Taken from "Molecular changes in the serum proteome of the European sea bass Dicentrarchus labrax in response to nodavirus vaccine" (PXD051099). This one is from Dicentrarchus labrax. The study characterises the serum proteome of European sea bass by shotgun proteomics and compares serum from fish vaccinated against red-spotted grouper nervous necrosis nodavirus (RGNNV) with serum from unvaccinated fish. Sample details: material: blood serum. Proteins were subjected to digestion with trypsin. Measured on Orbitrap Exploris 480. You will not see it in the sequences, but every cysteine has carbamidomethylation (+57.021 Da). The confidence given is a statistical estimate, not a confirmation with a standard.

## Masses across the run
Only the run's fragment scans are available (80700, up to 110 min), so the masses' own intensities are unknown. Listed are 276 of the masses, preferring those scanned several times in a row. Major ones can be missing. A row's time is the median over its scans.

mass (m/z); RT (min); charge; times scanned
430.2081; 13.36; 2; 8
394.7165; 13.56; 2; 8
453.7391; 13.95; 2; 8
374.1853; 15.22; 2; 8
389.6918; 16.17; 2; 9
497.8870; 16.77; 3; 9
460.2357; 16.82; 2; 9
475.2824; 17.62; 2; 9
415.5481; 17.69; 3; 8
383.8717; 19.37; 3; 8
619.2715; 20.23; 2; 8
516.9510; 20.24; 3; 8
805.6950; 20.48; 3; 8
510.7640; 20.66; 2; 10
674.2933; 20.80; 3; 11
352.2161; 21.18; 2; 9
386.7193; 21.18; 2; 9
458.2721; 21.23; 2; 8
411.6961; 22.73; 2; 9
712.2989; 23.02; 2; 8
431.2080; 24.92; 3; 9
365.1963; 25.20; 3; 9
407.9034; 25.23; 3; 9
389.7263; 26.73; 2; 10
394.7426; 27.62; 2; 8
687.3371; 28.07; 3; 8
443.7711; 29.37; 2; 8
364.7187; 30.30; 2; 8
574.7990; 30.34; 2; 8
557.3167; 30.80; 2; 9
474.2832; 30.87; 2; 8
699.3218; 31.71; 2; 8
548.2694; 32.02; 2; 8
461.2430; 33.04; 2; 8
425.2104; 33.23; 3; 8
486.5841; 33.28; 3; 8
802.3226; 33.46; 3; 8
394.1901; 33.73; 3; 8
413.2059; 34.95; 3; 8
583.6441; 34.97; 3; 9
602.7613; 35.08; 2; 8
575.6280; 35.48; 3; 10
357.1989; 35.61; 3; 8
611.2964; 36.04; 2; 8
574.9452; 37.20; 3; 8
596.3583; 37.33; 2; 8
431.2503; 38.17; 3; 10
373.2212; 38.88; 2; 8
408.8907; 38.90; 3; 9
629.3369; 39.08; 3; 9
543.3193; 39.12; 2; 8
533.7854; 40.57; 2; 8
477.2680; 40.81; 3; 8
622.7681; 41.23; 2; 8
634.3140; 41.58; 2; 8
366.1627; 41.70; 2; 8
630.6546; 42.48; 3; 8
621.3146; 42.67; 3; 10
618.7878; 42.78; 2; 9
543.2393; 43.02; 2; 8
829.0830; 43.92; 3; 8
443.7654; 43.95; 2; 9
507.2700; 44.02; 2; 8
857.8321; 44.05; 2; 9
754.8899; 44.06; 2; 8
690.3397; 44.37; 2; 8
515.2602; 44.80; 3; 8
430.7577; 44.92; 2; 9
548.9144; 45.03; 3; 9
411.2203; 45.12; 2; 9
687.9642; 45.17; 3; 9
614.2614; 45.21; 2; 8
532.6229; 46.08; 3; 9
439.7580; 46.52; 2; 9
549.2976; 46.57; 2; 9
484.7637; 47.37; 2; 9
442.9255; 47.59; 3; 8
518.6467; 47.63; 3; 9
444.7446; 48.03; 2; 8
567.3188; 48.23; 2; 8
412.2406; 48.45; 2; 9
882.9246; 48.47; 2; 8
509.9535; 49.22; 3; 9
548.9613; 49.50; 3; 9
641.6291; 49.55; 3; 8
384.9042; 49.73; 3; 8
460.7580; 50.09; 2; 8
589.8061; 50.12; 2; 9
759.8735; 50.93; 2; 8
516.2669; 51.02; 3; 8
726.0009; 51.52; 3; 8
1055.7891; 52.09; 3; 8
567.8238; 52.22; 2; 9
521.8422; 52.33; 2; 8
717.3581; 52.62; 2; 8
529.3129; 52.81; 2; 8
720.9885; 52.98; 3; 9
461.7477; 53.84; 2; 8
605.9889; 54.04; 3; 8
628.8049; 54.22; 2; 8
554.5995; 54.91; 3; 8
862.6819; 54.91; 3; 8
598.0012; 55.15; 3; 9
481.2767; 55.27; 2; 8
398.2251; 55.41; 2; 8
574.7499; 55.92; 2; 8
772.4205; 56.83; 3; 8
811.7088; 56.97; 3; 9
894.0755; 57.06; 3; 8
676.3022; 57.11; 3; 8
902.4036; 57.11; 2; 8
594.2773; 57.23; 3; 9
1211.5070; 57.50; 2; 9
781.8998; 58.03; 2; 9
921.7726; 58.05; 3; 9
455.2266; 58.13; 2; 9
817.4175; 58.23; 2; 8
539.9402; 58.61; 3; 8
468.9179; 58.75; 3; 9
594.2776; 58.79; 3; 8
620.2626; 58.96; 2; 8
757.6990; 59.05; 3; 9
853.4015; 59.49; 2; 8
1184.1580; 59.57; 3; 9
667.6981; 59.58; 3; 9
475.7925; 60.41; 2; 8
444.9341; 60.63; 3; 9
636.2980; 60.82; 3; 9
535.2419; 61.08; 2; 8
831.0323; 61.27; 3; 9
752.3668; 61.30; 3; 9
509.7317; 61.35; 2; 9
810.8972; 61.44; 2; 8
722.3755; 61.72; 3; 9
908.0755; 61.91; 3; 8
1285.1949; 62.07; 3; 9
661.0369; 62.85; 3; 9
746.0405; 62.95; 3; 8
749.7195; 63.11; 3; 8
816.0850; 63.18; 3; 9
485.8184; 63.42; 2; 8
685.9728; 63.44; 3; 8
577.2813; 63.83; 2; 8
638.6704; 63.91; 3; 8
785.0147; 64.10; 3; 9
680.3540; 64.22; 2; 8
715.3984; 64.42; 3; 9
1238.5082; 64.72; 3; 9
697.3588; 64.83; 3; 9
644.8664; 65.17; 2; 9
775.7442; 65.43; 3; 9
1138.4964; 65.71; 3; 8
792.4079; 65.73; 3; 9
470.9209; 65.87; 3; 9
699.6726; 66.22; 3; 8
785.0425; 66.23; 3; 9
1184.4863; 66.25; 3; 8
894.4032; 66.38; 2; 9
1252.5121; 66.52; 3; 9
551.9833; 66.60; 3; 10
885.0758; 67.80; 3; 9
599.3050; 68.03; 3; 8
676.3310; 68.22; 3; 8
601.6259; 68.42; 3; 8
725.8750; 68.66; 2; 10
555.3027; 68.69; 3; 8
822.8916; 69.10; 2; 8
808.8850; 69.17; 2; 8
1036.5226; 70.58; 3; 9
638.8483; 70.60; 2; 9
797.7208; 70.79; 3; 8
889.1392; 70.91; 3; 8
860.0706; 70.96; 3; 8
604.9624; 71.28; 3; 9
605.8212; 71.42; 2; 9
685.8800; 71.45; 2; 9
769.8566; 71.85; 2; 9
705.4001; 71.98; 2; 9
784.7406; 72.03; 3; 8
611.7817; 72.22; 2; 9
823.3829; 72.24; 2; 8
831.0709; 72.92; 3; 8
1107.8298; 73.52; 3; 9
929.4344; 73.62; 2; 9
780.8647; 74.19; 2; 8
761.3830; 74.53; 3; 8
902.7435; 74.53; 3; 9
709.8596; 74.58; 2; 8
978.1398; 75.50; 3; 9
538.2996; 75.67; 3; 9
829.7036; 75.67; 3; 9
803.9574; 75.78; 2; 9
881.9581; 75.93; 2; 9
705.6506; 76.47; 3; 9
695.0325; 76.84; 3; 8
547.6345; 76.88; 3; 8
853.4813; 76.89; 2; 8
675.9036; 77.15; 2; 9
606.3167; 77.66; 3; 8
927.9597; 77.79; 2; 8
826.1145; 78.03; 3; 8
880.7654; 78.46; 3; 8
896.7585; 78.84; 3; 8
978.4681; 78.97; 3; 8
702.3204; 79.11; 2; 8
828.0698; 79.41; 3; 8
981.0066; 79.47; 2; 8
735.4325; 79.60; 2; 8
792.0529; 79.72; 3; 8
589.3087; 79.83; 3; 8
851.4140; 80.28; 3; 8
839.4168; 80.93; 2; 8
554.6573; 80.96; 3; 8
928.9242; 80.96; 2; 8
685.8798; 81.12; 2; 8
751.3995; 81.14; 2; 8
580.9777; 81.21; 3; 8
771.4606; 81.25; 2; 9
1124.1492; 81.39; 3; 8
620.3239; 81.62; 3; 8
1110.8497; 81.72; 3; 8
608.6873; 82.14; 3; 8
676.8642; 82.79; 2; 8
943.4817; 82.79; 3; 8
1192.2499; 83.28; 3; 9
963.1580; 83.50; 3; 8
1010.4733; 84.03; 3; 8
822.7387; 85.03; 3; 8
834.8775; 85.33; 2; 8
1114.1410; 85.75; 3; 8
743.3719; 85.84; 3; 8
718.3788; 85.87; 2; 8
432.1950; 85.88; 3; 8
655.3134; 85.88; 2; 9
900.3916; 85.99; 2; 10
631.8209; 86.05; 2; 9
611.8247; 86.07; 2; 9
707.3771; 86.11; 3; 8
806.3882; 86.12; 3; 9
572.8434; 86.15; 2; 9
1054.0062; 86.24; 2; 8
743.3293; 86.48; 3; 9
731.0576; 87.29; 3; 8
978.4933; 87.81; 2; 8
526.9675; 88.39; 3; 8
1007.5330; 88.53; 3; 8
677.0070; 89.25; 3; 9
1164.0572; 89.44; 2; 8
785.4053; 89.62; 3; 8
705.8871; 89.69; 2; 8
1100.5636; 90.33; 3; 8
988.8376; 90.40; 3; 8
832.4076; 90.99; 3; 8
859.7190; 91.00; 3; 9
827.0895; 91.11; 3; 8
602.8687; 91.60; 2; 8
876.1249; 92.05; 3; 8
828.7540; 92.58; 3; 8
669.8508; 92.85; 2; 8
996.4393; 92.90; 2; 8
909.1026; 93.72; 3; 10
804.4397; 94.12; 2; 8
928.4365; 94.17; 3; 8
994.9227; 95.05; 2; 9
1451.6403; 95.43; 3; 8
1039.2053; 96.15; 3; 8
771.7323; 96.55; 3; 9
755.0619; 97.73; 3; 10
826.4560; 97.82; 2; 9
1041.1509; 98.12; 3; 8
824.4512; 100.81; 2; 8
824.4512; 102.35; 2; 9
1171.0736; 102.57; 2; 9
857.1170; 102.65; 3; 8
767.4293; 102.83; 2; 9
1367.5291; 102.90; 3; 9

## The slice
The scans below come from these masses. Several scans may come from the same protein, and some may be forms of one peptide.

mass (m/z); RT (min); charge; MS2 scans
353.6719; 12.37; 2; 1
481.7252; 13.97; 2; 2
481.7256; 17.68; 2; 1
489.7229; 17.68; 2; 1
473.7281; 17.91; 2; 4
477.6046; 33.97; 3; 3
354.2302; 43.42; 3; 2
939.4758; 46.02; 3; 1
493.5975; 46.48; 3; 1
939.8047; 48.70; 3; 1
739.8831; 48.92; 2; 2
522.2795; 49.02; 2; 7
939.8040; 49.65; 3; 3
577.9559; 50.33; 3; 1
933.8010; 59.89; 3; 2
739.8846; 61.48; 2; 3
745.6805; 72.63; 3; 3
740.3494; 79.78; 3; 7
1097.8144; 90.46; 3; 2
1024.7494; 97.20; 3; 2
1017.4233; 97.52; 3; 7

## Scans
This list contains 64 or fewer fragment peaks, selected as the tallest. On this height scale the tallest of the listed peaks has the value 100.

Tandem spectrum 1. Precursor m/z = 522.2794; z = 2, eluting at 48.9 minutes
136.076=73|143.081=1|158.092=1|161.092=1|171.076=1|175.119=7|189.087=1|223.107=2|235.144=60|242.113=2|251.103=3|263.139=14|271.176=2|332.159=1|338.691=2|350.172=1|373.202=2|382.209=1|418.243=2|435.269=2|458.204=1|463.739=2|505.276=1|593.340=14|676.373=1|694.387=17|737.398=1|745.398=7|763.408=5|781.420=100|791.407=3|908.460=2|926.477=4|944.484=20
Interpreted peaks: 175.119 y1 +R | 435.269 y3 +FL | 593.340 y5 +AS | 694.387 y6 +T | 781.420 y7 +S | 944.484 y8 +Y | 263.139 b2 +VY | 350.172 b3 +S | 158.092 y1-17 | 271.176 y2-17 | 418.243 y3-17 | 505.276 y4-17 | 676.373 y6-18 | 338.691 y6-18^2 | 763.408 y7-18 | 382.209 y7-18^2 | 926.477 y8-18 | 463.739 y8-18^2 | 332.159 b3-18 | 235.144 a2 | 161.092 internal ST-28 | 171.076 internal ST-18 | 189.087 internal ST | 223.107 internal YS-28 | 251.103 internal YS | 136.076 imm. Y
Ranking: {"VYSTASFLR": "99%"}
From: Ig-like domain-containing protein (A0A8C4IS96)

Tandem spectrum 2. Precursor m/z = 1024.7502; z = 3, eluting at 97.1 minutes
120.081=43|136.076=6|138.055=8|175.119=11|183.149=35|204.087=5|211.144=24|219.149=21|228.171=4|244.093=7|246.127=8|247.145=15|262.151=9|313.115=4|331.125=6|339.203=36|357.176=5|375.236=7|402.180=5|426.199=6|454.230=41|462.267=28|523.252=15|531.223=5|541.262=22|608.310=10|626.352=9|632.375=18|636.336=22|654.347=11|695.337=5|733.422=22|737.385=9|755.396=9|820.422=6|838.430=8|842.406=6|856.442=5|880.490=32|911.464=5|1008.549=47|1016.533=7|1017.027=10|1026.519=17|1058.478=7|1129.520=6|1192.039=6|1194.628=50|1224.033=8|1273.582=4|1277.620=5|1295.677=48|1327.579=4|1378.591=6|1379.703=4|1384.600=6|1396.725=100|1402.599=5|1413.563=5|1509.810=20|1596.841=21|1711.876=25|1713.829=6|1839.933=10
Interpreted peaks: 608.310 y5 | 695.337 y6 +S | 842.406 y7 +F | 1058.478 y9 +TD | 1129.520 y10 +A | 1413.563 y25^2 | 247.145 b2 +VF | 219.149 a2 | 120.081 imm. F | 136.076 imm. Y
Ranking: {"VFASSDEDEEEAAFSCFATDFSPNSYK plus a sodium ion in place of a proton (+21.982 Da), site not determined": "40%"}
From: Ig-like domain-containing protein (A0A8C4IS96), if the peptide is right

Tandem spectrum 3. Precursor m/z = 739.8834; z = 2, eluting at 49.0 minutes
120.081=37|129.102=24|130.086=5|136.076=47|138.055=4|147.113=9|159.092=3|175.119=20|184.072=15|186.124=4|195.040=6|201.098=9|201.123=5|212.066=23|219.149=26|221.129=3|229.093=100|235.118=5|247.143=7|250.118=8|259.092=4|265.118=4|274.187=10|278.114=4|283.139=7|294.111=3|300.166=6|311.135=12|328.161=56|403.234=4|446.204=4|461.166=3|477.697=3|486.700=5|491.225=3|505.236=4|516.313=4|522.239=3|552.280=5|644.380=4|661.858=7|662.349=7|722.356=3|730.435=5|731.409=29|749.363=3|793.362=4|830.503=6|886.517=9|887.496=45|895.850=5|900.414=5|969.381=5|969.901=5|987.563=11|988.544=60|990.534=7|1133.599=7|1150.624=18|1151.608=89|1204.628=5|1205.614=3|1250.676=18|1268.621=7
Interpreted peaks: 175.119 y1 +R | 274.187 y2 +V | 403.234 y3 +Q[Deamidated] | 516.313 y4 +I | 644.380 y5 +Q | 731.409 y6 +S | 887.496 y8 +GV | 988.544 y9 +T | 1151.608 y10 +Y | 1250.676 y11 +V | 229.093 b2 +NN | 328.161 b3 +V | 491.225 b4 +Y | 1133.599 y10-18 | 212.066 b2-17 | 311.135 b3-17 | 201.098 a2 | 300.166 a3 | 265.118 internal YT | 136.076 imm. Y
Ranking: {"NNVYTGVSQIQ[Deamidated]VR": "98%"}
From: Ig-like domain-containing protein (A0A8C4IS96)

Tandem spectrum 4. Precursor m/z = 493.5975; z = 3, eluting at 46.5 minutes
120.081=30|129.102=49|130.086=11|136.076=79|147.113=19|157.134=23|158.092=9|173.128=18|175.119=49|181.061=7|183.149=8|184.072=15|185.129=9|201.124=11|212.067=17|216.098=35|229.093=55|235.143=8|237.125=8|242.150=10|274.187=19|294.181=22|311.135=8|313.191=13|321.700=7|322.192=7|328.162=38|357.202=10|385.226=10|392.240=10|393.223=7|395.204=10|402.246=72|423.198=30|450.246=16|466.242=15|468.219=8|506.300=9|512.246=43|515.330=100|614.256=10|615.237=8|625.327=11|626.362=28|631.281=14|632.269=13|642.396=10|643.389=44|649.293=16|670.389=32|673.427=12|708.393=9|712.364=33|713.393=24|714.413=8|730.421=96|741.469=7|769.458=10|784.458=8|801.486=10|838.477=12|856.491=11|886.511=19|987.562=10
Interpreted peaks: 175.119 y1 +R | 274.187 y2 +V | 402.246 y3 +Q | 515.330 y4 +I | 643.389 y5 +Q | 730.421 y6 +S | 886.511 y8 +GV | 987.562 y9 +T | 229.093 b2 +NN | 328.162 b3 +V | 649.293 b6 +YTG | 158.092 y1-17 | 626.362 y5-17 | 713.393 y6-17 | 357.202 y6-17^2 | 212.067 b2-17 | 311.135 b3-17 | 631.281 b6-18 | 632.269 b6-17 | 216.098 internal SQ | 242.150 internal QI | 136.076 imm. Y
Ranking: {"NNVYTGVSQIQVR isolated at M+1": "99%"}
From: Ig-like domain-containing protein (A0A8C4IS96)

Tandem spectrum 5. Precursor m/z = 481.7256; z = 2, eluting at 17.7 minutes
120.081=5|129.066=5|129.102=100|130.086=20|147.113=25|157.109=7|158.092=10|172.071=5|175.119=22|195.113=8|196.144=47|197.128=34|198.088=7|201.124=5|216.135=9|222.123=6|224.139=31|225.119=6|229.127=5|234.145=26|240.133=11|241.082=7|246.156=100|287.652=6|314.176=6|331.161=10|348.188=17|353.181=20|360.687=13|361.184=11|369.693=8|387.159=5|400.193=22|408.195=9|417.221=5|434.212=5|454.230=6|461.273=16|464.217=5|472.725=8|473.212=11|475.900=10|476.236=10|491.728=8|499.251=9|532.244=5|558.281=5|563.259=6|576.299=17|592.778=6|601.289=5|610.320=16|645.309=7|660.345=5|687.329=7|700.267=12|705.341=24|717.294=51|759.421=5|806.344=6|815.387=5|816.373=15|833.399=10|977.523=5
Interpreted peaks: 175.119 y1 +R | 246.156 y2 +A | 361.184 y3 +D | 563.259 y4 +W[Oxidation] | 806.344 y6 +QD | 400.193 b3 +RQD | 717.294 b5 +W[Oxidation]D | 157.109 y1-18 | 158.092 y1-17 | 229.127 y2-17 | 700.267 b5-17 | 472.725 p-18^2 | 473.212 p-17^2
Ranking: {"RQDW[Oxidation]DAR": "90%"}
From: Ig-like domain-containing protein (A0A8C4IS96)

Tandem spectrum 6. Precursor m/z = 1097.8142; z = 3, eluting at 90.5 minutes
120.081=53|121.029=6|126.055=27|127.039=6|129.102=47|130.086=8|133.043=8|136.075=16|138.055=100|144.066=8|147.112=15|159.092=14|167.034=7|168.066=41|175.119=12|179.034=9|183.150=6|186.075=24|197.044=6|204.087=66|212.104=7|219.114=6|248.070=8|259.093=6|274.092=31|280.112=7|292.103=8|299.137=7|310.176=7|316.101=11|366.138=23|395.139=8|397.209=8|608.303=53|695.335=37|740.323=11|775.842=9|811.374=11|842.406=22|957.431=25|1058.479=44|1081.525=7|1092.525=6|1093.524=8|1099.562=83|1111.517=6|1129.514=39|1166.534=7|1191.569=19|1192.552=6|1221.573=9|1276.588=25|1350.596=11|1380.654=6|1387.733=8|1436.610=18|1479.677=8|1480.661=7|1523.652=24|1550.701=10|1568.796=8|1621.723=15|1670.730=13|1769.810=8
Interpreted peaks: 147.112 y1 +K | 310.176 y2 +Y | 397.209 y3 +S | 608.303 y5 +PN | 695.335 y6 +S | 842.406 y7 +F | 957.431 y8 +D | 1058.479 y9 +T | 1129.514 y10 +A | 1276.588 y11 +F | 1436.610 y12 +C | 1523.652 y13 +S | 1670.730 y14 +F | 1092.525 b10 | 1221.573 b11 +E | 1350.596 b12 +E | 1479.677 b13 +E | 740.323 b13^2 | 1550.701 b14 +A | 775.842 b14^2 | 1621.723 b15 +A | 811.374 b15^2 | 129.102 y1-18 | 130.086 y1-17 | 1111.517 y10-18 | 212.104 internal PN | 219.114 internal FA | 248.070 internal SC | 259.093 internal EE | 299.137 internal SPN | 395.139 internal FSC | 120.081 imm. F | 133.043 imm. C(cam) | 136.075 imm. Y
Ranking: {"LKVFASSDEDEEEAAFSCFATDFSPNSYK": "99%"}
From: Ig-like domain-containing protein (A0A8C4IS96)

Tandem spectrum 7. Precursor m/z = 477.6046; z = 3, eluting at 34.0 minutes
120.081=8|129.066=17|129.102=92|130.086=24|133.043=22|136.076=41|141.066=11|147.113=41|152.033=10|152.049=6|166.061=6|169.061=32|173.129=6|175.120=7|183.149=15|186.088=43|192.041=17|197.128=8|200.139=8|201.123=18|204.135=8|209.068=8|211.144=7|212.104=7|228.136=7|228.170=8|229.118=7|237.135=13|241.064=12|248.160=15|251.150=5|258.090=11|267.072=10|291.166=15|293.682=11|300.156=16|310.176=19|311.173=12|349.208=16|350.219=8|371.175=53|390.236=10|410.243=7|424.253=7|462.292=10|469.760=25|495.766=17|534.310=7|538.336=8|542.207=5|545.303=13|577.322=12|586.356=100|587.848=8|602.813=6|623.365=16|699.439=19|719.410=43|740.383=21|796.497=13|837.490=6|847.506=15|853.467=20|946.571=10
Interpreted peaks: 147.113 y1 +K | 310.176 y2 +Y | 719.410 y6 | 847.506 y7 +K | 424.253 y7^2 | 946.571 y8 +V | 587.848 y10^2 +DI | 623.365 y11^2 +A | 186.088 b2 +GQ | 129.102 y1-18 | 130.086 y1-17 | 169.061 b2-17 | 300.156 internal ADI | 311.173 internal PNV | 410.243 internal PNVV | 136.076 imm. Y
Ranking: {"GQADIVKPNVVYK": "99%"}
From: Ig-like domain-containing protein (A0A8C4IS96)

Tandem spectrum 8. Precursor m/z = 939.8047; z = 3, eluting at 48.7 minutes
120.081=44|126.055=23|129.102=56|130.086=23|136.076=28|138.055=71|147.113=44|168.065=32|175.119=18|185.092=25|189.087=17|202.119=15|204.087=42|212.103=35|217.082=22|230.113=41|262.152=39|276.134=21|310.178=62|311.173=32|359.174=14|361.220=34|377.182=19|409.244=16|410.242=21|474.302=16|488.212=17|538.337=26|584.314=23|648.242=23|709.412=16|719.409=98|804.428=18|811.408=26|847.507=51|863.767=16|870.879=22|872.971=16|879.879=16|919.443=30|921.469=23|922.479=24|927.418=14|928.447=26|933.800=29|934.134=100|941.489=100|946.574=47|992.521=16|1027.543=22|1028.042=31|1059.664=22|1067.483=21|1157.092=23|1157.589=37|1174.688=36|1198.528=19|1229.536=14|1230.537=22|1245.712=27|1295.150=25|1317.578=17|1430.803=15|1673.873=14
Against scan 7, this peptide measures about 1386.60 Da heavier. Shared peaks include that scan's y1, y2, y6, y7 and y8.
Interpreted peaks: 147.113 y1 +K | 310.178 y2 +Y | 409.244 y3 +V | 719.409 y6 +PNV | 847.507 y7 +K | 946.574 y8 +V | 1059.664 y9 +I | 1174.688 y10 +D | 1245.712 y11 +A | 1430.803 y13 +GQ | 1673.873 y16 +AGN[Deamidated] | 872.971 y17^2 +A | 941.489 y18^2 +H | 1027.543 y20^2 +AT | 1157.092 y22^2 +CV | 230.113 b2 +QT | 377.182 b3 +F | 879.879 b17^2 | 129.102 y1-18 | 130.086 y1-17 | 212.103 b2-18 | 359.174 b3-18 | 488.212 b4-17 | 648.242 b5-17 | 1198.528 b11-17 | 870.879 b17-18^2 | 927.418 b18-18^2 | 202.119 a2 | 933.800 p-18^3 | 934.134 p-17^3 | 276.134 internal FQ | 311.173 internal PNV | 410.242 internal PNVV | 120.081 imm. F | 136.076 imm. Y | 1028.042 y20^2 13C | 1157.589 y22^2 13C
Ranking: {"QTFQCVATHAAGN[Deamidated]GQADIVKPNVVYK": "90%"}
From: Ig-like domain-containing protein (A0A8C4IS96)

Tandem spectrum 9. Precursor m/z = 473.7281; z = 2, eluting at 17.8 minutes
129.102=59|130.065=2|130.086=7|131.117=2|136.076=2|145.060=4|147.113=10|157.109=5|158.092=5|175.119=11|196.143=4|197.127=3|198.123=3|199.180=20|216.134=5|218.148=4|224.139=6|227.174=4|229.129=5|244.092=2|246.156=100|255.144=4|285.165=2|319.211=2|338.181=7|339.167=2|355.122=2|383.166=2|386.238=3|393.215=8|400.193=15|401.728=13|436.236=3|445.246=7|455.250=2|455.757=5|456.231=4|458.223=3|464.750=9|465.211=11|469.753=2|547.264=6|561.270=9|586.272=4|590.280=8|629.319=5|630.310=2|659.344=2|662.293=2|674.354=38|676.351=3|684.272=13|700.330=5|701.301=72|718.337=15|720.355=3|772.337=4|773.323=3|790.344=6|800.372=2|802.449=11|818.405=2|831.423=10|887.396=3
Relative to scan 5, this peptide measures about 16.00 Da lighter. Shared peaks include scan 5's b3, y1 and y2. Moved by the same mass: that scan's b5 to 701.301, y4 to 547.264, y6 to 790.344.
Interpreted peaks: 175.119 y1 +R | 246.156 y2 +A | 547.264 y4 +WD | 662.293 y5 +D | 790.344 y6 +Q | 285.165 b2 +RQ | 400.193 b3 +D | 586.272 b4 +W | 701.301 b5 +D | 772.337 b6 +A | 157.109 y1-18 | 158.092 y1-17 | 229.129 y2-17 | 773.323 y6-17 | 383.166 b3-17 | 684.272 b5-17 | 465.211 p-17^2 | 244.092 internal QD
Ranking: {"RQDWDAR": "99%"}
From: Ig-like domain-containing protein (A0A8C4IS96)

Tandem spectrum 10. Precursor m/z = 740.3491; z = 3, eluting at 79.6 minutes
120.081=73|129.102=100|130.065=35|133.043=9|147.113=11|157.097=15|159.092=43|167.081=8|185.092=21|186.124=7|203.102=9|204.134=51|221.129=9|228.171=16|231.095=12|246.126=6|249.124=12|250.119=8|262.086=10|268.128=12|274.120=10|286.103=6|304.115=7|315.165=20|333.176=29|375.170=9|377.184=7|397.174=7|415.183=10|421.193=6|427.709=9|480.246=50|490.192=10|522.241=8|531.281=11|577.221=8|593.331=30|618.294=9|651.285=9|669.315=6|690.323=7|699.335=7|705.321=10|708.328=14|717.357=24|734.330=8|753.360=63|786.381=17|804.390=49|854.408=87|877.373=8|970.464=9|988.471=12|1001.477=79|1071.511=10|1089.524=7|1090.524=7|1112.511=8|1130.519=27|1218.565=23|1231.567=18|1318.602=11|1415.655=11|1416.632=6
Interpreted peaks: 147.113 y1 +K | 204.134 y2 +G | 333.176 y3 +E | 480.246 y4 +F | 593.331 y5 +L | 753.360 y6 +C | 377.184 y6^2 | 854.408 y7 +T | 427.709 y7^2 | 1001.477 y8 +F | 1130.519 y9 +E | 1231.567 y10 +T | 1318.602 y11 +S | 1415.655 y12 +P | 708.328 y12^2 | 228.171 b2 +VK | 531.281 b5 +SSE | 717.357 b6 +W | 804.390 b7 +S | 988.471 b9 +PS | 1089.524 b10 +T | 1218.565 b11 +E | 129.102 y1-18 | 186.124 y2-18 | 315.165 y3-18 | 1112.511 y9-18 | 651.285 y11-17^2 | 786.381 b7-18 | 970.464 b9-18 | 1071.511 b10-18 | 157.097 internal SP-28 | 167.081 internal SP-18 | 185.092 internal SP | 221.129 internal FT-28 | 246.126 internal WS-28 | 249.124 internal FT | 262.086 internal TC | 274.120 internal WS | 286.103 internal SSE-18 | 304.115 internal SSE | 375.170 internal TCL | 415.183 internal PSTE | 421.193 internal CLF | 490.192 internal SSEW | 522.241 internal FTCL | 120.081 imm. F | 133.043 imm. C(cam) | 159.092 imm. W | 1090.524 b10 13C
Ranking: {"VKSSEWSPSTEFTCLFEGK": "99%"}
From: Ig-like domain-containing protein (A0A8C4IS96)

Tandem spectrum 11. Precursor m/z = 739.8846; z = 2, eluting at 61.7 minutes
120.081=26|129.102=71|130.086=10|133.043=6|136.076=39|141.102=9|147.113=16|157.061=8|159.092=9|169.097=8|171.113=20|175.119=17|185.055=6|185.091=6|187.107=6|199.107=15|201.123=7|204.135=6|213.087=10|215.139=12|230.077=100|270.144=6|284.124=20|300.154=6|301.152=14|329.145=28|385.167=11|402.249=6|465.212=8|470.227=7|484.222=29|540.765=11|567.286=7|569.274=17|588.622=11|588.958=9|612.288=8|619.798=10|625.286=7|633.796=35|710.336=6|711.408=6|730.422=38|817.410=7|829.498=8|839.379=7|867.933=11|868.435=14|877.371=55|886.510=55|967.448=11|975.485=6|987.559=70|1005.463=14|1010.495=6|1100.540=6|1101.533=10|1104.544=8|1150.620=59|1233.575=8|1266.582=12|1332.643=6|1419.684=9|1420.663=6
Interpreted peaks: 175.119 y1 +R | 402.249 y3 +QV | 730.422 y6 +SQI | 829.498 y7 +V | 886.510 y8 +G | 987.559 y9 +T | 1150.620 y10 +Y | 230.077 b2 +NN[Deamidated] | 329.145 b3 +V | 301.152 a3 | 136.076 imm. Y
Ranking: {"NN[Deamidated]VYTGVSQIQVR": "70%", "N[Deamidated]NVYTGVSQIQVR": "30%"}
The site of the modification is ambiguous.
From: Ig-like domain-containing protein (A0A8C4IS96)

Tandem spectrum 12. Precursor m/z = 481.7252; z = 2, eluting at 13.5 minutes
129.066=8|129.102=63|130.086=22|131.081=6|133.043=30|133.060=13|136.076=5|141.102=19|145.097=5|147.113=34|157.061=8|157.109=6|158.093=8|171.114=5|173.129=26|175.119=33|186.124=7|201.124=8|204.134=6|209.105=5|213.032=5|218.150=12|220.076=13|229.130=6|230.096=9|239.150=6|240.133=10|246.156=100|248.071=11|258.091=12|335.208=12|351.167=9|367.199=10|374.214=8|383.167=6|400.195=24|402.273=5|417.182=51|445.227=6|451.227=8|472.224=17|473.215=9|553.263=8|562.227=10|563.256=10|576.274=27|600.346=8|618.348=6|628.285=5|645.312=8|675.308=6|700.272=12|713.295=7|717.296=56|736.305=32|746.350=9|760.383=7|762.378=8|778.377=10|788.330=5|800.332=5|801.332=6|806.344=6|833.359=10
Same precursor as scan 5, but 4 min earlier. The peaks in common include scan 5's b3, b5, y1, y2, y4 and y6.
Interpreted peaks: 175.119 y1 +R | 246.156 y2 +A | 563.256 y4 +W[Oxidation]D | 806.344 y6 +QD | 400.195 b3 +RQD | 717.296 b5 +W[Oxidation]D | 788.330 b6 +A | 157.109 y1-18 | 158.093 y1-17 | 229.130 y2-17 | 383.167 b3-17 | 700.272 b5-17 | 473.215 p-17^2
Ranking: {"RQDW[Oxidation]DAR": "55%"}
From: Ig-like domain-containing protein (A0A8C4IS96), if the peptide is right

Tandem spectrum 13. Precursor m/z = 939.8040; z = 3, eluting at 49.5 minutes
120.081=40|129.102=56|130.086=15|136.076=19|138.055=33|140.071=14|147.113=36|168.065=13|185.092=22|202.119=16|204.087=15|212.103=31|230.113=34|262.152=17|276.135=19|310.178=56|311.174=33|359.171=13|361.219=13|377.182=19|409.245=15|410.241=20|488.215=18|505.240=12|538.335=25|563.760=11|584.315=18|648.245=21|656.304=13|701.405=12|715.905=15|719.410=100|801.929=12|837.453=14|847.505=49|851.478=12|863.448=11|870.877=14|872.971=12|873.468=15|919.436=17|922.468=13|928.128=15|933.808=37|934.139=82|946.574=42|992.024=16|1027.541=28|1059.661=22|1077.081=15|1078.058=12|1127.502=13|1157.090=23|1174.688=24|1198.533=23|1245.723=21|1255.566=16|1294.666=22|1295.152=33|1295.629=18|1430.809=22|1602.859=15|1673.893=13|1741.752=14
The same precursor as scan 8. The peaks in common include scan 8's y9, y10, y11, y13, y16, y17^2, y20^2 and y22^2.
Interpreted peaks: 147.113 y1 +K | 310.178 y2 +Y | 409.245 y3 +V | 719.410 y6 +PNV | 847.505 y7 +K | 946.574 y8 +V | 1059.661 y9 +I | 1174.688 y10 +D | 1245.723 y11 +A | 1430.809 y13 +GQ | 715.905 y13^2 | 1602.859 y15 +GN[Deamidated] | 801.929 y15^2 | 1673.893 y16 +A | 837.453 y16^2 | 872.971 y17^2 +A | 992.024 y19^2 +TH | 1027.541 y20^2 +A | 1077.081 y21^2 +V | 1157.090 y22^2 +C | 1294.666 y24^2 +FQ | 230.113 b2 +QT | 377.182 b3 +F | 505.240 b4 +Q | 129.102 y1-18 | 130.086 y1-17 | 212.103 b2-18 | 359.171 b3-18 | 488.215 b4-17 | 648.245 b5-17 | 1127.502 b10-17 | 563.760 b10-18^2 | 1198.533 b11-17 | 1255.566 b12-17 | 1741.752 b17-17 | 870.877 b17-18^2 | 202.119 a2 | 933.808 p-18^3 | 934.139 p-17^3 | 276.135 internal FQ | 311.174 internal PNV | 410.241 internal PNVV | 120.081 imm. F | 136.076 imm. Y | 873.468 y17^2 13C
Ranking: {"QTFQCVATHAAGN[Deamidated]GQADIVKPNVVYK": "98%"}
From: Ig-like domain-containing protein (A0A8C4IS96)

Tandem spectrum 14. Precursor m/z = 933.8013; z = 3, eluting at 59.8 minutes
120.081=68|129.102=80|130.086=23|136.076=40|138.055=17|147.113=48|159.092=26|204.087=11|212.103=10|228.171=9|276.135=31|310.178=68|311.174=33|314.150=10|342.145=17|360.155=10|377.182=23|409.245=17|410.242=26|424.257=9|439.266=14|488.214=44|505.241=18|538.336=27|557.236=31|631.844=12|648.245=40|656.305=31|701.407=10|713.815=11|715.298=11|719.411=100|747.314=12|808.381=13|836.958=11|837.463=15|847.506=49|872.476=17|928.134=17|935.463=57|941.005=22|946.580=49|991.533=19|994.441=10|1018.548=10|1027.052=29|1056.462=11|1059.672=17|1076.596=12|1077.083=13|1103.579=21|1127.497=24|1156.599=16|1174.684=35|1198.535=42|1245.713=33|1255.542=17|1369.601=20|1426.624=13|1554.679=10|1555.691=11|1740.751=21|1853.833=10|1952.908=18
Against scan 13, this peptide measures about 18.01 Da lighter. Shared peaks include that scan's y2, y3, y6, y7, y8, y9, y10 and y11.
Interpreted peaks: 147.113 y1 +K | 310.178 y2 +Y | 409.245 y3 +V | 719.411 y6 +PNV | 847.506 y7 +K | 424.257 y7^2 | 946.580 y8 +V | 1059.672 y9 +I | 1174.684 y10 +D | 1245.713 y11 +A | 836.958 y16^2 | 872.476 y17^2 +A | 941.005 y18^2 +H | 991.533 y19^2 +T | 1027.052 y20^2 +A | 1076.596 y21^2 +V | 1156.599 y22^2 +C | 360.155 b3 +[Gln->pyro-Glu]-QTF | 488.214 b4 +Q | 648.245 b5 +C | 747.314 b6 +V | 1056.462 b9 +ATH | 1127.497 b10 +A | 1198.535 b11 +A | 1255.542 b12 +G | 1369.601 b13 +N | 1426.624 b14 +G | 713.815 b14^2 | 1554.679 b15 +Q | 1740.751 b17 +AD | 1853.833 b18 +I | 1952.908 b19 +V | 129.102 y1-18 | 130.086 y1-17 | 1018.548 y20-17^2 | 342.145 b3-18 | 928.134 p-17^3 | 212.103 internal PN | 228.171 internal VK | 276.135 internal FQ | 311.174 internal PNV | 377.182 internal TFQ | 410.242 internal PNVV | 439.266 internal VKPN | 120.081 imm. F | 136.076 imm. Y | 837.463 y16^2 13C | 1555.691 b15 13C
Ranking: {"[Gln->pyro-Glu]-QTFQCVATHAAGNGQADIVKPNVVYK": "99%"}
From: Ig-like domain-containing protein (A0A8C4IS96)

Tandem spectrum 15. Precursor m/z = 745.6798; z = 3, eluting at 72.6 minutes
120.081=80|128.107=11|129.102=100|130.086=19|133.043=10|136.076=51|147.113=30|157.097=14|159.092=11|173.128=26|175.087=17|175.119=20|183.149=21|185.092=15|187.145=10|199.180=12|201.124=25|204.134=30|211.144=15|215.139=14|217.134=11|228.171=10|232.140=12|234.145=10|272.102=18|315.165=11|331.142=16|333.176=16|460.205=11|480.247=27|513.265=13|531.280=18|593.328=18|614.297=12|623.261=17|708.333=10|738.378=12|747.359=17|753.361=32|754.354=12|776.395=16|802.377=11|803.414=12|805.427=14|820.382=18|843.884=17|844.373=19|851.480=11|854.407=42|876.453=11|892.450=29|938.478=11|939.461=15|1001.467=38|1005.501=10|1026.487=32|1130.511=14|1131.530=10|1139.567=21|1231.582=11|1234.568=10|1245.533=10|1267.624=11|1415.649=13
Against scan 10, this peptide measures about 15.99 Da heavier. Shared peaks include scan 10's y5, y6, y7, y8, y9, y10, y12 and y12^2. Shifted by that mass: that scan's b7 to 820.382, b11 to 1234.568.
Interpreted peaks: 147.113 y1 +K | 204.134 y2 +G | 333.176 y3 +E | 480.247 y4 +F | 593.328 y5 +L | 753.361 y6 +C | 854.407 y7 +T | 1001.467 y8 +F | 1130.511 y9 +E | 1231.582 y10 +T | 1415.649 y12 +PS | 708.333 y12^2 | 228.171 b2 +VK | 531.280 b5 +SSE | 820.382 b7 +W[Oxidation]S | 1234.568 b11 | 129.102 y1-18 | 130.086 y1-17 | 315.165 y3-18 | 843.884 y14-18^2 | 844.373 y14-17^2 | 211.144 b2-17 | 513.265 b5-18 | 802.377 b7-18 | 157.097 internal SP-28 | 185.092 internal SP | 120.081 imm. F | 133.043 imm. C(cam) | 159.092 imm. W
Ranking: {"VKSSEW[Oxidation]SPSTEFTCLFEGK": "75%"}
From: Ig-like domain-containing protein (A0A8C4IS96), if the peptide is right

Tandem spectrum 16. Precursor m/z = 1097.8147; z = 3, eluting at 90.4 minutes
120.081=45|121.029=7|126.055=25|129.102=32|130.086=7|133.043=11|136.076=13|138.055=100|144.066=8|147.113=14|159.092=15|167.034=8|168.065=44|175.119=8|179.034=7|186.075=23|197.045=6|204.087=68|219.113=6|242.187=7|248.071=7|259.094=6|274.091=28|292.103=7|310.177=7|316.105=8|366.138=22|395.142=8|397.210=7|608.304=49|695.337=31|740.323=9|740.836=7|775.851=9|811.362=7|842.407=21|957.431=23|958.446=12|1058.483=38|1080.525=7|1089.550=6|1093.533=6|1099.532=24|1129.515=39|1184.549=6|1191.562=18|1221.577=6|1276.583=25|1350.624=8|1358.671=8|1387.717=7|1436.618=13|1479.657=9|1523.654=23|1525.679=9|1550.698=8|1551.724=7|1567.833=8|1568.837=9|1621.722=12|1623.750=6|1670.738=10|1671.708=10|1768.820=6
Same precursor as scan 6 and at about the same time. The peaks in common include that scan's y7, y8, y9, y10, y11, y12, y13 and y14.
Interpreted peaks: 147.113 y1 +K | 310.177 y2 +Y | 397.210 y3 +S | 608.304 y5 +PN | 695.337 y6 +S | 842.407 y7 +F | 957.431 y8 +D | 1058.483 y9 +T | 1129.515 y10 +A | 1276.583 y11 +F | 1436.618 y12 +C | 1523.654 y13 +S | 1670.738 y14 +F | 242.187 b2 +LK | 1221.577 b11 | 1350.624 b12 +E | 1479.657 b13 +E | 740.323 b13^2 | 1550.698 b14 +A | 775.851 b14^2 | 1621.722 b15 +A | 811.362 b15^2 | 1768.820 b16 +F | 129.102 y1-18 | 130.086 y1-17 | 219.113 internal FA | 248.071 internal SC | 259.094 internal EE | 395.142 internal FSC | 120.081 imm. F | 133.043 imm. C(cam) | 136.076 imm. Y
Ranking: {"LKVFASSDEDEEEAAFSCFATDFSPNSYK": "99%"}
From: Ig-like domain-containing protein (A0A8C4IS96)

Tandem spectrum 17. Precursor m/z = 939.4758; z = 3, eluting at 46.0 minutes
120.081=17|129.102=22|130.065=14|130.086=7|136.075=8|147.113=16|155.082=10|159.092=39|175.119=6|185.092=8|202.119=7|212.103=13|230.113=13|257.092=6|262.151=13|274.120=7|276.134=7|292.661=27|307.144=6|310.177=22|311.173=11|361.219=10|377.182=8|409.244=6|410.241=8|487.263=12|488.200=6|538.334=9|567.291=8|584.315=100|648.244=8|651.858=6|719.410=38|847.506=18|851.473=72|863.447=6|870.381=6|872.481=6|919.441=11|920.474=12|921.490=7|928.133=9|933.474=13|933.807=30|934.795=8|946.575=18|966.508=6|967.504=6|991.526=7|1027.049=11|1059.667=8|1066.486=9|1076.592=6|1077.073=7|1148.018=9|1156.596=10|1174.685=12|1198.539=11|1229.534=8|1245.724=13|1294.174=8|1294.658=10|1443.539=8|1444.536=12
Compared with scan 13, the neutral mass is about 0.98 Da lighter. The peaks in common include scan 13's y2, y3, y6, y7, y8, y9, y10 and y11. Moved by the same mass, divided by the ion's charge: scan 13's y17^2 to 872.481, y19^2 to 991.526, y20^2 to 1027.049, y21^2 to 1076.592, y22^2 to 1156.596.
Interpreted peaks: 147.113 y1 +K | 310.177 y2 +Y | 409.244 y3 +V | 719.410 y6 +PNV | 847.506 y7 +K | 946.575 y8 +V | 1059.667 y9 +I | 1174.685 y10 +D | 1245.724 y11 +A | 872.481 y17^2 | 991.526 y19^2 +TH | 1027.049 y20^2 +A | 1076.592 y21^2 +V | 1156.596 y22^2 +C | 1294.174 y24^2 +FQ | 230.113 b2 +QT | 377.182 b3 +F | 129.102 y1-18 | 130.086 y1-17 | 212.103 b2-18 | 648.244 b5-17 | 1198.539 b11-17 | 870.381 b17-18^2 | 202.119 a2 | 933.474 p-18^3 | 933.807 p-17^3 | 311.173 internal PNV | 410.241 internal PNVV | 120.081 imm. F | 136.075 imm. Y
Ranking: {"QTFQCVATHAAGNGQADIVKPNVVYK": "99%"}
From: Ig-like domain-containing protein (A0A8C4IS96)
Probably co-isolated: WSGSTPICSHDTGDNCADPGIPPGASR [z=3] - 175.119 y1 | 262.151 y2 | 274.120 b2 | 487.263 y5 | 584.315 y6 | 851.473 y9 | 966.508 y10

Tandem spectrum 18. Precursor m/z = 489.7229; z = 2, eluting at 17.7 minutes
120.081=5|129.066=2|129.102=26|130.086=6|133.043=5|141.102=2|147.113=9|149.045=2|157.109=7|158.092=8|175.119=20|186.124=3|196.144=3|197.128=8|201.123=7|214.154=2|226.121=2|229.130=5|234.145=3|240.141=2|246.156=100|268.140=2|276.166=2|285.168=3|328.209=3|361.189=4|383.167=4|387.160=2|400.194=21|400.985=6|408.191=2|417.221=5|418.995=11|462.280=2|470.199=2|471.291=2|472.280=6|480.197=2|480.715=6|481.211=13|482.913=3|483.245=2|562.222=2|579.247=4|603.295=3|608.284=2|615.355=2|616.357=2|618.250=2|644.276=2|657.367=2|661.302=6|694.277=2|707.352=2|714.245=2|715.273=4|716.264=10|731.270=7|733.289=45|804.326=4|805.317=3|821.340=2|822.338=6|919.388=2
Relative to scan 9, this peptide measures about 31.99 Da heavier. The peaks in common include scan 9's b2, b3, y1 and y2. Shifted by that mass: that scan's b5 to 733.289, b6 to 804.326, y4 to 579.247, y5 to 694.277, y6 to 822.338.
Interpreted peaks: 175.119 y1 +R | 246.156 y2 +A | 579.247 y4 +W[Dioxidation]D | 694.277 y5 +D | 822.338 y6 +Q | 285.168 b2 +RQ | 400.194 b3 +D | 733.289 b5 +W[Dioxidation]D | 804.326 b6 +A | 157.109 y1-18 | 158.092 y1-17 | 229.130 y2-17 | 562.222 y4-17 | 805.317 y6-17 | 268.140 b2-17 | 383.167 b3-17 | 715.273 b5-18 | 716.264 b5-17 | 480.715 p-18^2 | 481.211 p-17^2
Ranking: {"RQDW[Dioxidation]DAR": "90%"}
From: Ig-like domain-containing protein (A0A8C4IS96)

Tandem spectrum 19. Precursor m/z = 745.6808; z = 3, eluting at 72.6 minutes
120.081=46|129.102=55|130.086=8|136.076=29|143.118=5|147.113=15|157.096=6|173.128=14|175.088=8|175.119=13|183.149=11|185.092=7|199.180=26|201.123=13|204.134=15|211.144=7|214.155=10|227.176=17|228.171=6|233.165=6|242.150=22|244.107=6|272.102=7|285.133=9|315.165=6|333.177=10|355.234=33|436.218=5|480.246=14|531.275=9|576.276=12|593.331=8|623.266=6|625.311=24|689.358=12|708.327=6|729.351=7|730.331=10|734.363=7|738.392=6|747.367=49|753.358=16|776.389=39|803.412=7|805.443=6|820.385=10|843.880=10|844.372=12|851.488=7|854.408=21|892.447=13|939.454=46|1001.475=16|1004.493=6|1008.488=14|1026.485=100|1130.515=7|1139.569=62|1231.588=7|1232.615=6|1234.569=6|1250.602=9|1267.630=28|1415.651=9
Compared with scan 10, the neutral mass is about 16.00 Da heavier. Recurring here: that scan's y4, y5, y6, y7, y8, y9, y12 and y12^2. Moved by the same mass: that scan's b7 to 820.385, b11 to 1234.569.
Interpreted peaks: 147.113 y1 +K | 204.134 y2 +G | 333.177 y3 +E | 480.246 y4 +F | 593.331 y5 +L | 753.358 y6 +C | 854.408 y7 +T | 1001.475 y8 +F | 1130.515 y9 +E | 1415.651 y12 +PST | 708.327 y12^2 | 228.171 b2 +VK | 531.275 b5 +SSE | 820.385 b7 +W[Oxidation]S | 1234.569 b11 | 129.102 y1-18 | 130.086 y1-17 | 315.165 y3-18 | 843.880 y14-18^2 | 844.372 y14-17^2 | 211.144 b2-17 | 120.081 imm. F
Ranking: {"VKSSEW[Oxidation]SPSTEFTCLFEGK": "75%"}
From: Ig-like domain-containing protein (A0A8C4IS96), if the peptide is right

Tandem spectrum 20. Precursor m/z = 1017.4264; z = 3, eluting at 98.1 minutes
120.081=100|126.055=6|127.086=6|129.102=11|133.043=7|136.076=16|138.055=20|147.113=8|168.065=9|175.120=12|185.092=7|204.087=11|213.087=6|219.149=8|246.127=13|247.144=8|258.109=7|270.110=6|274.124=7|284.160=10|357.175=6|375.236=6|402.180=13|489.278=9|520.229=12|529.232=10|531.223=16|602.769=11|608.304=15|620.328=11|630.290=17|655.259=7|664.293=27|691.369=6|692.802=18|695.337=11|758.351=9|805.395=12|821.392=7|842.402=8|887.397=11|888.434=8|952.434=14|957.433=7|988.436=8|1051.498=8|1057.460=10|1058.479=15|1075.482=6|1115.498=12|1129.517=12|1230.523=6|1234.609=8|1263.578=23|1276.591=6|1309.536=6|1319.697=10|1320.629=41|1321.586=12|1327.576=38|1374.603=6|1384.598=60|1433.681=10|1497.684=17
Compared with scan 6, the neutral mass is about 241.16 Da lighter. Recurring here: that scan's y1, y5, y6, y7, y8, y9, y10 and y11.
Interpreted peaks: 147.113 y1 +K | 608.304 y5 | 695.337 y6 +S | 842.402 y7 +F | 957.433 y8 +D | 1058.479 y9 +T | 1129.517 y10 +A | 1276.591 y11 +F | 247.144 b2 +VF | 129.102 y1-18 | 219.149 a2 | 120.081 imm. F | 133.043 imm. C(cam) | 136.076 imm. Y
Ranking: {"VFASSDEDEEEAAFSCFATDFSPNSYK": "90%"}
From: Ig-like domain-containing protein (A0A8C4IS96)

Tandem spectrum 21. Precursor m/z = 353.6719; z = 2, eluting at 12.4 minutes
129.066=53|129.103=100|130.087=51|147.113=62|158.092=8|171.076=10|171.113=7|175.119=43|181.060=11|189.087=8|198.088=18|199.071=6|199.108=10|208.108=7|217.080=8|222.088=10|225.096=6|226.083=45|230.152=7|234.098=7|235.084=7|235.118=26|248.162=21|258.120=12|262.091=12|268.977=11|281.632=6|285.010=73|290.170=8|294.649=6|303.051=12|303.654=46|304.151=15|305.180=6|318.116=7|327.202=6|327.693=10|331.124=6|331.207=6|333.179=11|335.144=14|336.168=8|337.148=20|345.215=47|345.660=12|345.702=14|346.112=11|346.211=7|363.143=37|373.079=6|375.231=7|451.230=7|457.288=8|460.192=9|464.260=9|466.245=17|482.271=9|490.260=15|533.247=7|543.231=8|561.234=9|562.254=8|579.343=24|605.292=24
Interpreted peaks: 147.113 y1 +K | 248.162 y2 +T | 305.180 y3 +G | 490.260 y5 +AN | 605.292 y6 +D | 217.080 b2 +TD | 129.103 y1-18 | 130.087 y1-17 | 230.152 y2-18 | 199.071 b2-18 | 189.087 a2
Ranking: {"TDANGTK": "95%"}
From: Ig-like domain-containing protein (A0A8C4IS96)

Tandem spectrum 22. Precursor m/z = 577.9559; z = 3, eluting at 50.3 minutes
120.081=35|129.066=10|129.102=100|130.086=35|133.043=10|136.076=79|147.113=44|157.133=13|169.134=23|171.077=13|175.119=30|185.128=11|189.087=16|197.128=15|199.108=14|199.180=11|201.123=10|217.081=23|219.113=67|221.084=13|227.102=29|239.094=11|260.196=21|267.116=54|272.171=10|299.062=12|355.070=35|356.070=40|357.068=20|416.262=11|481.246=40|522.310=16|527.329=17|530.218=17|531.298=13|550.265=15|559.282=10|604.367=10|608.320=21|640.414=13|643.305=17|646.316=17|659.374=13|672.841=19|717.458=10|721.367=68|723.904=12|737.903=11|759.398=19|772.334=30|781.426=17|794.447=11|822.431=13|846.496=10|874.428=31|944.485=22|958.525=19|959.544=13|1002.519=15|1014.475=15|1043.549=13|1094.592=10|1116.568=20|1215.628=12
Compared with scan 1, the neutral mass is about 688.30 Da heavier. The peaks in common include that scan's y1, y7 and y8.
Interpreted peaks: 175.119 y1 +R | 522.310 y4 +SFL | 781.426 y7 +STA | 944.485 y8 +Y | 1043.549 y9 +V | 217.081 b2 +TD | 189.087 a2 | 120.081 imm. F | 136.076 imm. Y
Ranking: {"TDAN[Deamidated]GTKVYSTASFLR": "70%"}
From: Ig-like domain-containing protein (A0A8C4IS96), if the peptide is right

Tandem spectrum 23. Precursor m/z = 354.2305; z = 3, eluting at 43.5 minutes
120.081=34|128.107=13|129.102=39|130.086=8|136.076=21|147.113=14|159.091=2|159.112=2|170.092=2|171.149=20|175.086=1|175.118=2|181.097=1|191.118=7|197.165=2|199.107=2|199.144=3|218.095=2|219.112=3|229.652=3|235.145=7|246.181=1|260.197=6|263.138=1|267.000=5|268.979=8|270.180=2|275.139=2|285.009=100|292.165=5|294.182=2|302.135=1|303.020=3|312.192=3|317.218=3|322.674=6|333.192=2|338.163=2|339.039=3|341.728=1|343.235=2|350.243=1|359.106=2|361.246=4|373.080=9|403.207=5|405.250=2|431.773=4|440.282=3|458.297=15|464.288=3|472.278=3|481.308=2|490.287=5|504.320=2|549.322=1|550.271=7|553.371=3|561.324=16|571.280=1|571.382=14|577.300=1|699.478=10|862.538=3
Interpreted peaks: 147.113 y1 +K | 260.197 y2 +L | 361.246 y3 +T | 458.297 y4 +P | 229.652 y4^2 | 571.382 y5 +L | 699.478 y6 +K | 350.243 y6^2 | 862.538 y7 +Y | 431.773 y7^2 | 481.308 y8^2 +V | 199.144 b2 +VV | 129.102 y1-18 | 130.086 y1-17 | 343.235 y3-18 | 440.282 y4-18 | 553.371 y5-18 | 341.728 y6-17^2 | 171.149 a2 | 294.182 internal LPT-18 | 312.192 internal LPT | 405.250 internal YKL | 504.320 internal VYKL | 136.076 imm. Y
Ranking: {"VVYKLPTLK": "99%"}
From: Ig-like domain-containing protein (A0A8C4IS96)

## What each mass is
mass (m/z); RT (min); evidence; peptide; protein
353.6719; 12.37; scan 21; TDANGTK; Ig-like domain-containing protein (A0A8C4IS96)
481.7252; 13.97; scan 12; RQDW[Oxidation]DAR (uncertain); Ig-like domain-containing protein (A0A8C4IS96), if the peptide is right
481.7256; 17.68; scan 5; RQDW[Oxidation]DAR; Ig-like domain-containing protein (A0A8C4IS96)
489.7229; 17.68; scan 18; RQDW[Dioxidation]DAR; Ig-like domain-containing protein (A0A8C4IS96)
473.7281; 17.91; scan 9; RQDWDAR; Ig-like domain-containing protein (A0A8C4IS96)
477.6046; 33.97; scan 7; GQADIVKPNVVYK; Ig-like domain-containing protein (A0A8C4IS96)
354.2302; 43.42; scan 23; VVYKLPTLK; Ig-like domain-containing protein (A0A8C4IS96)
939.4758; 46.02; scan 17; QTFQCVATHAAGNGQADIVKPNVVYK; Ig-like domain-containing protein (A0A8C4IS96)
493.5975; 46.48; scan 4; NNVYTGVSQIQVR isolated at M+1; Ig-like domain-containing protein (A0A8C4IS96)
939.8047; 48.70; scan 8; QTFQCVATHAAGN[Deamidated]GQADIVKPNVVYK; Ig-like domain-containing protein (A0A8C4IS96)
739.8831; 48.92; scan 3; NNVYTGVSQIQ[Deamidated]VR; Ig-like domain-containing protein (A0A8C4IS96)
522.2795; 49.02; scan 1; VYSTASFLR; Ig-like domain-containing protein (A0A8C4IS96)
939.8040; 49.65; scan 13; QTFQCVATHAAGN[Deamidated]GQADIVKPNVVYK; Ig-like domain-containing protein (A0A8C4IS96)
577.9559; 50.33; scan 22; TDAN[Deamidated]GTKVYSTASFLR (uncertain); Ig-like domain-containing protein (A0A8C4IS96), if the peptide is right
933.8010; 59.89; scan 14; [Gln->pyro-Glu]-QTFQCVATHAAGNGQADIVKPNVVYK; Ig-like domain-containing protein (A0A8C4IS96)
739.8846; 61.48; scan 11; NN[Deamidated]VYTGVSQIQVR (site uncertain); Ig-like domain-containing protein (A0A8C4IS96)
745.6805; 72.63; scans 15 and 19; VKSSEW[Oxidation]SPSTEFTCLFEGK (uncertain); Ig-like domain-containing protein (A0A8C4IS96), if the peptide is right
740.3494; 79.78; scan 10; VKSSEWSPSTEFTCLFEGK; Ig-like domain-containing protein (A0A8C4IS96)
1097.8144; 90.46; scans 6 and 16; LKVFASSDEDEEEAAFSCFATDFSPNSYK; Ig-like domain-containing protein (A0A8C4IS96)
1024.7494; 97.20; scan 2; VFASSDEDEEEAAFSCFATDFSPNSYK with a sodium ion in place of a proton (+21.982 Da); the site is not settled (only a guess); Ig-like domain-containing protein (A0A8C4IS96), if the peptide is right
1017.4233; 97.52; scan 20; VFASSDEDEEEAAFSCFATDFSPNSYK; Ig-like domain-containing protein (A0A8C4IS96)

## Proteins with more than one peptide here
- Scans 1, 3, 4, 5, 6, 7, 8, 9, 10, 11, 13, 14, 16, 17, 18, 20, 21 and 23: 10 peptides of Ig-like domain-containing protein (A0A8C4IS96). These scans cover residues 188-265 and 290-324 of its 497 residues. Scans 2, 12, 15, 19 and 22 may belong here too.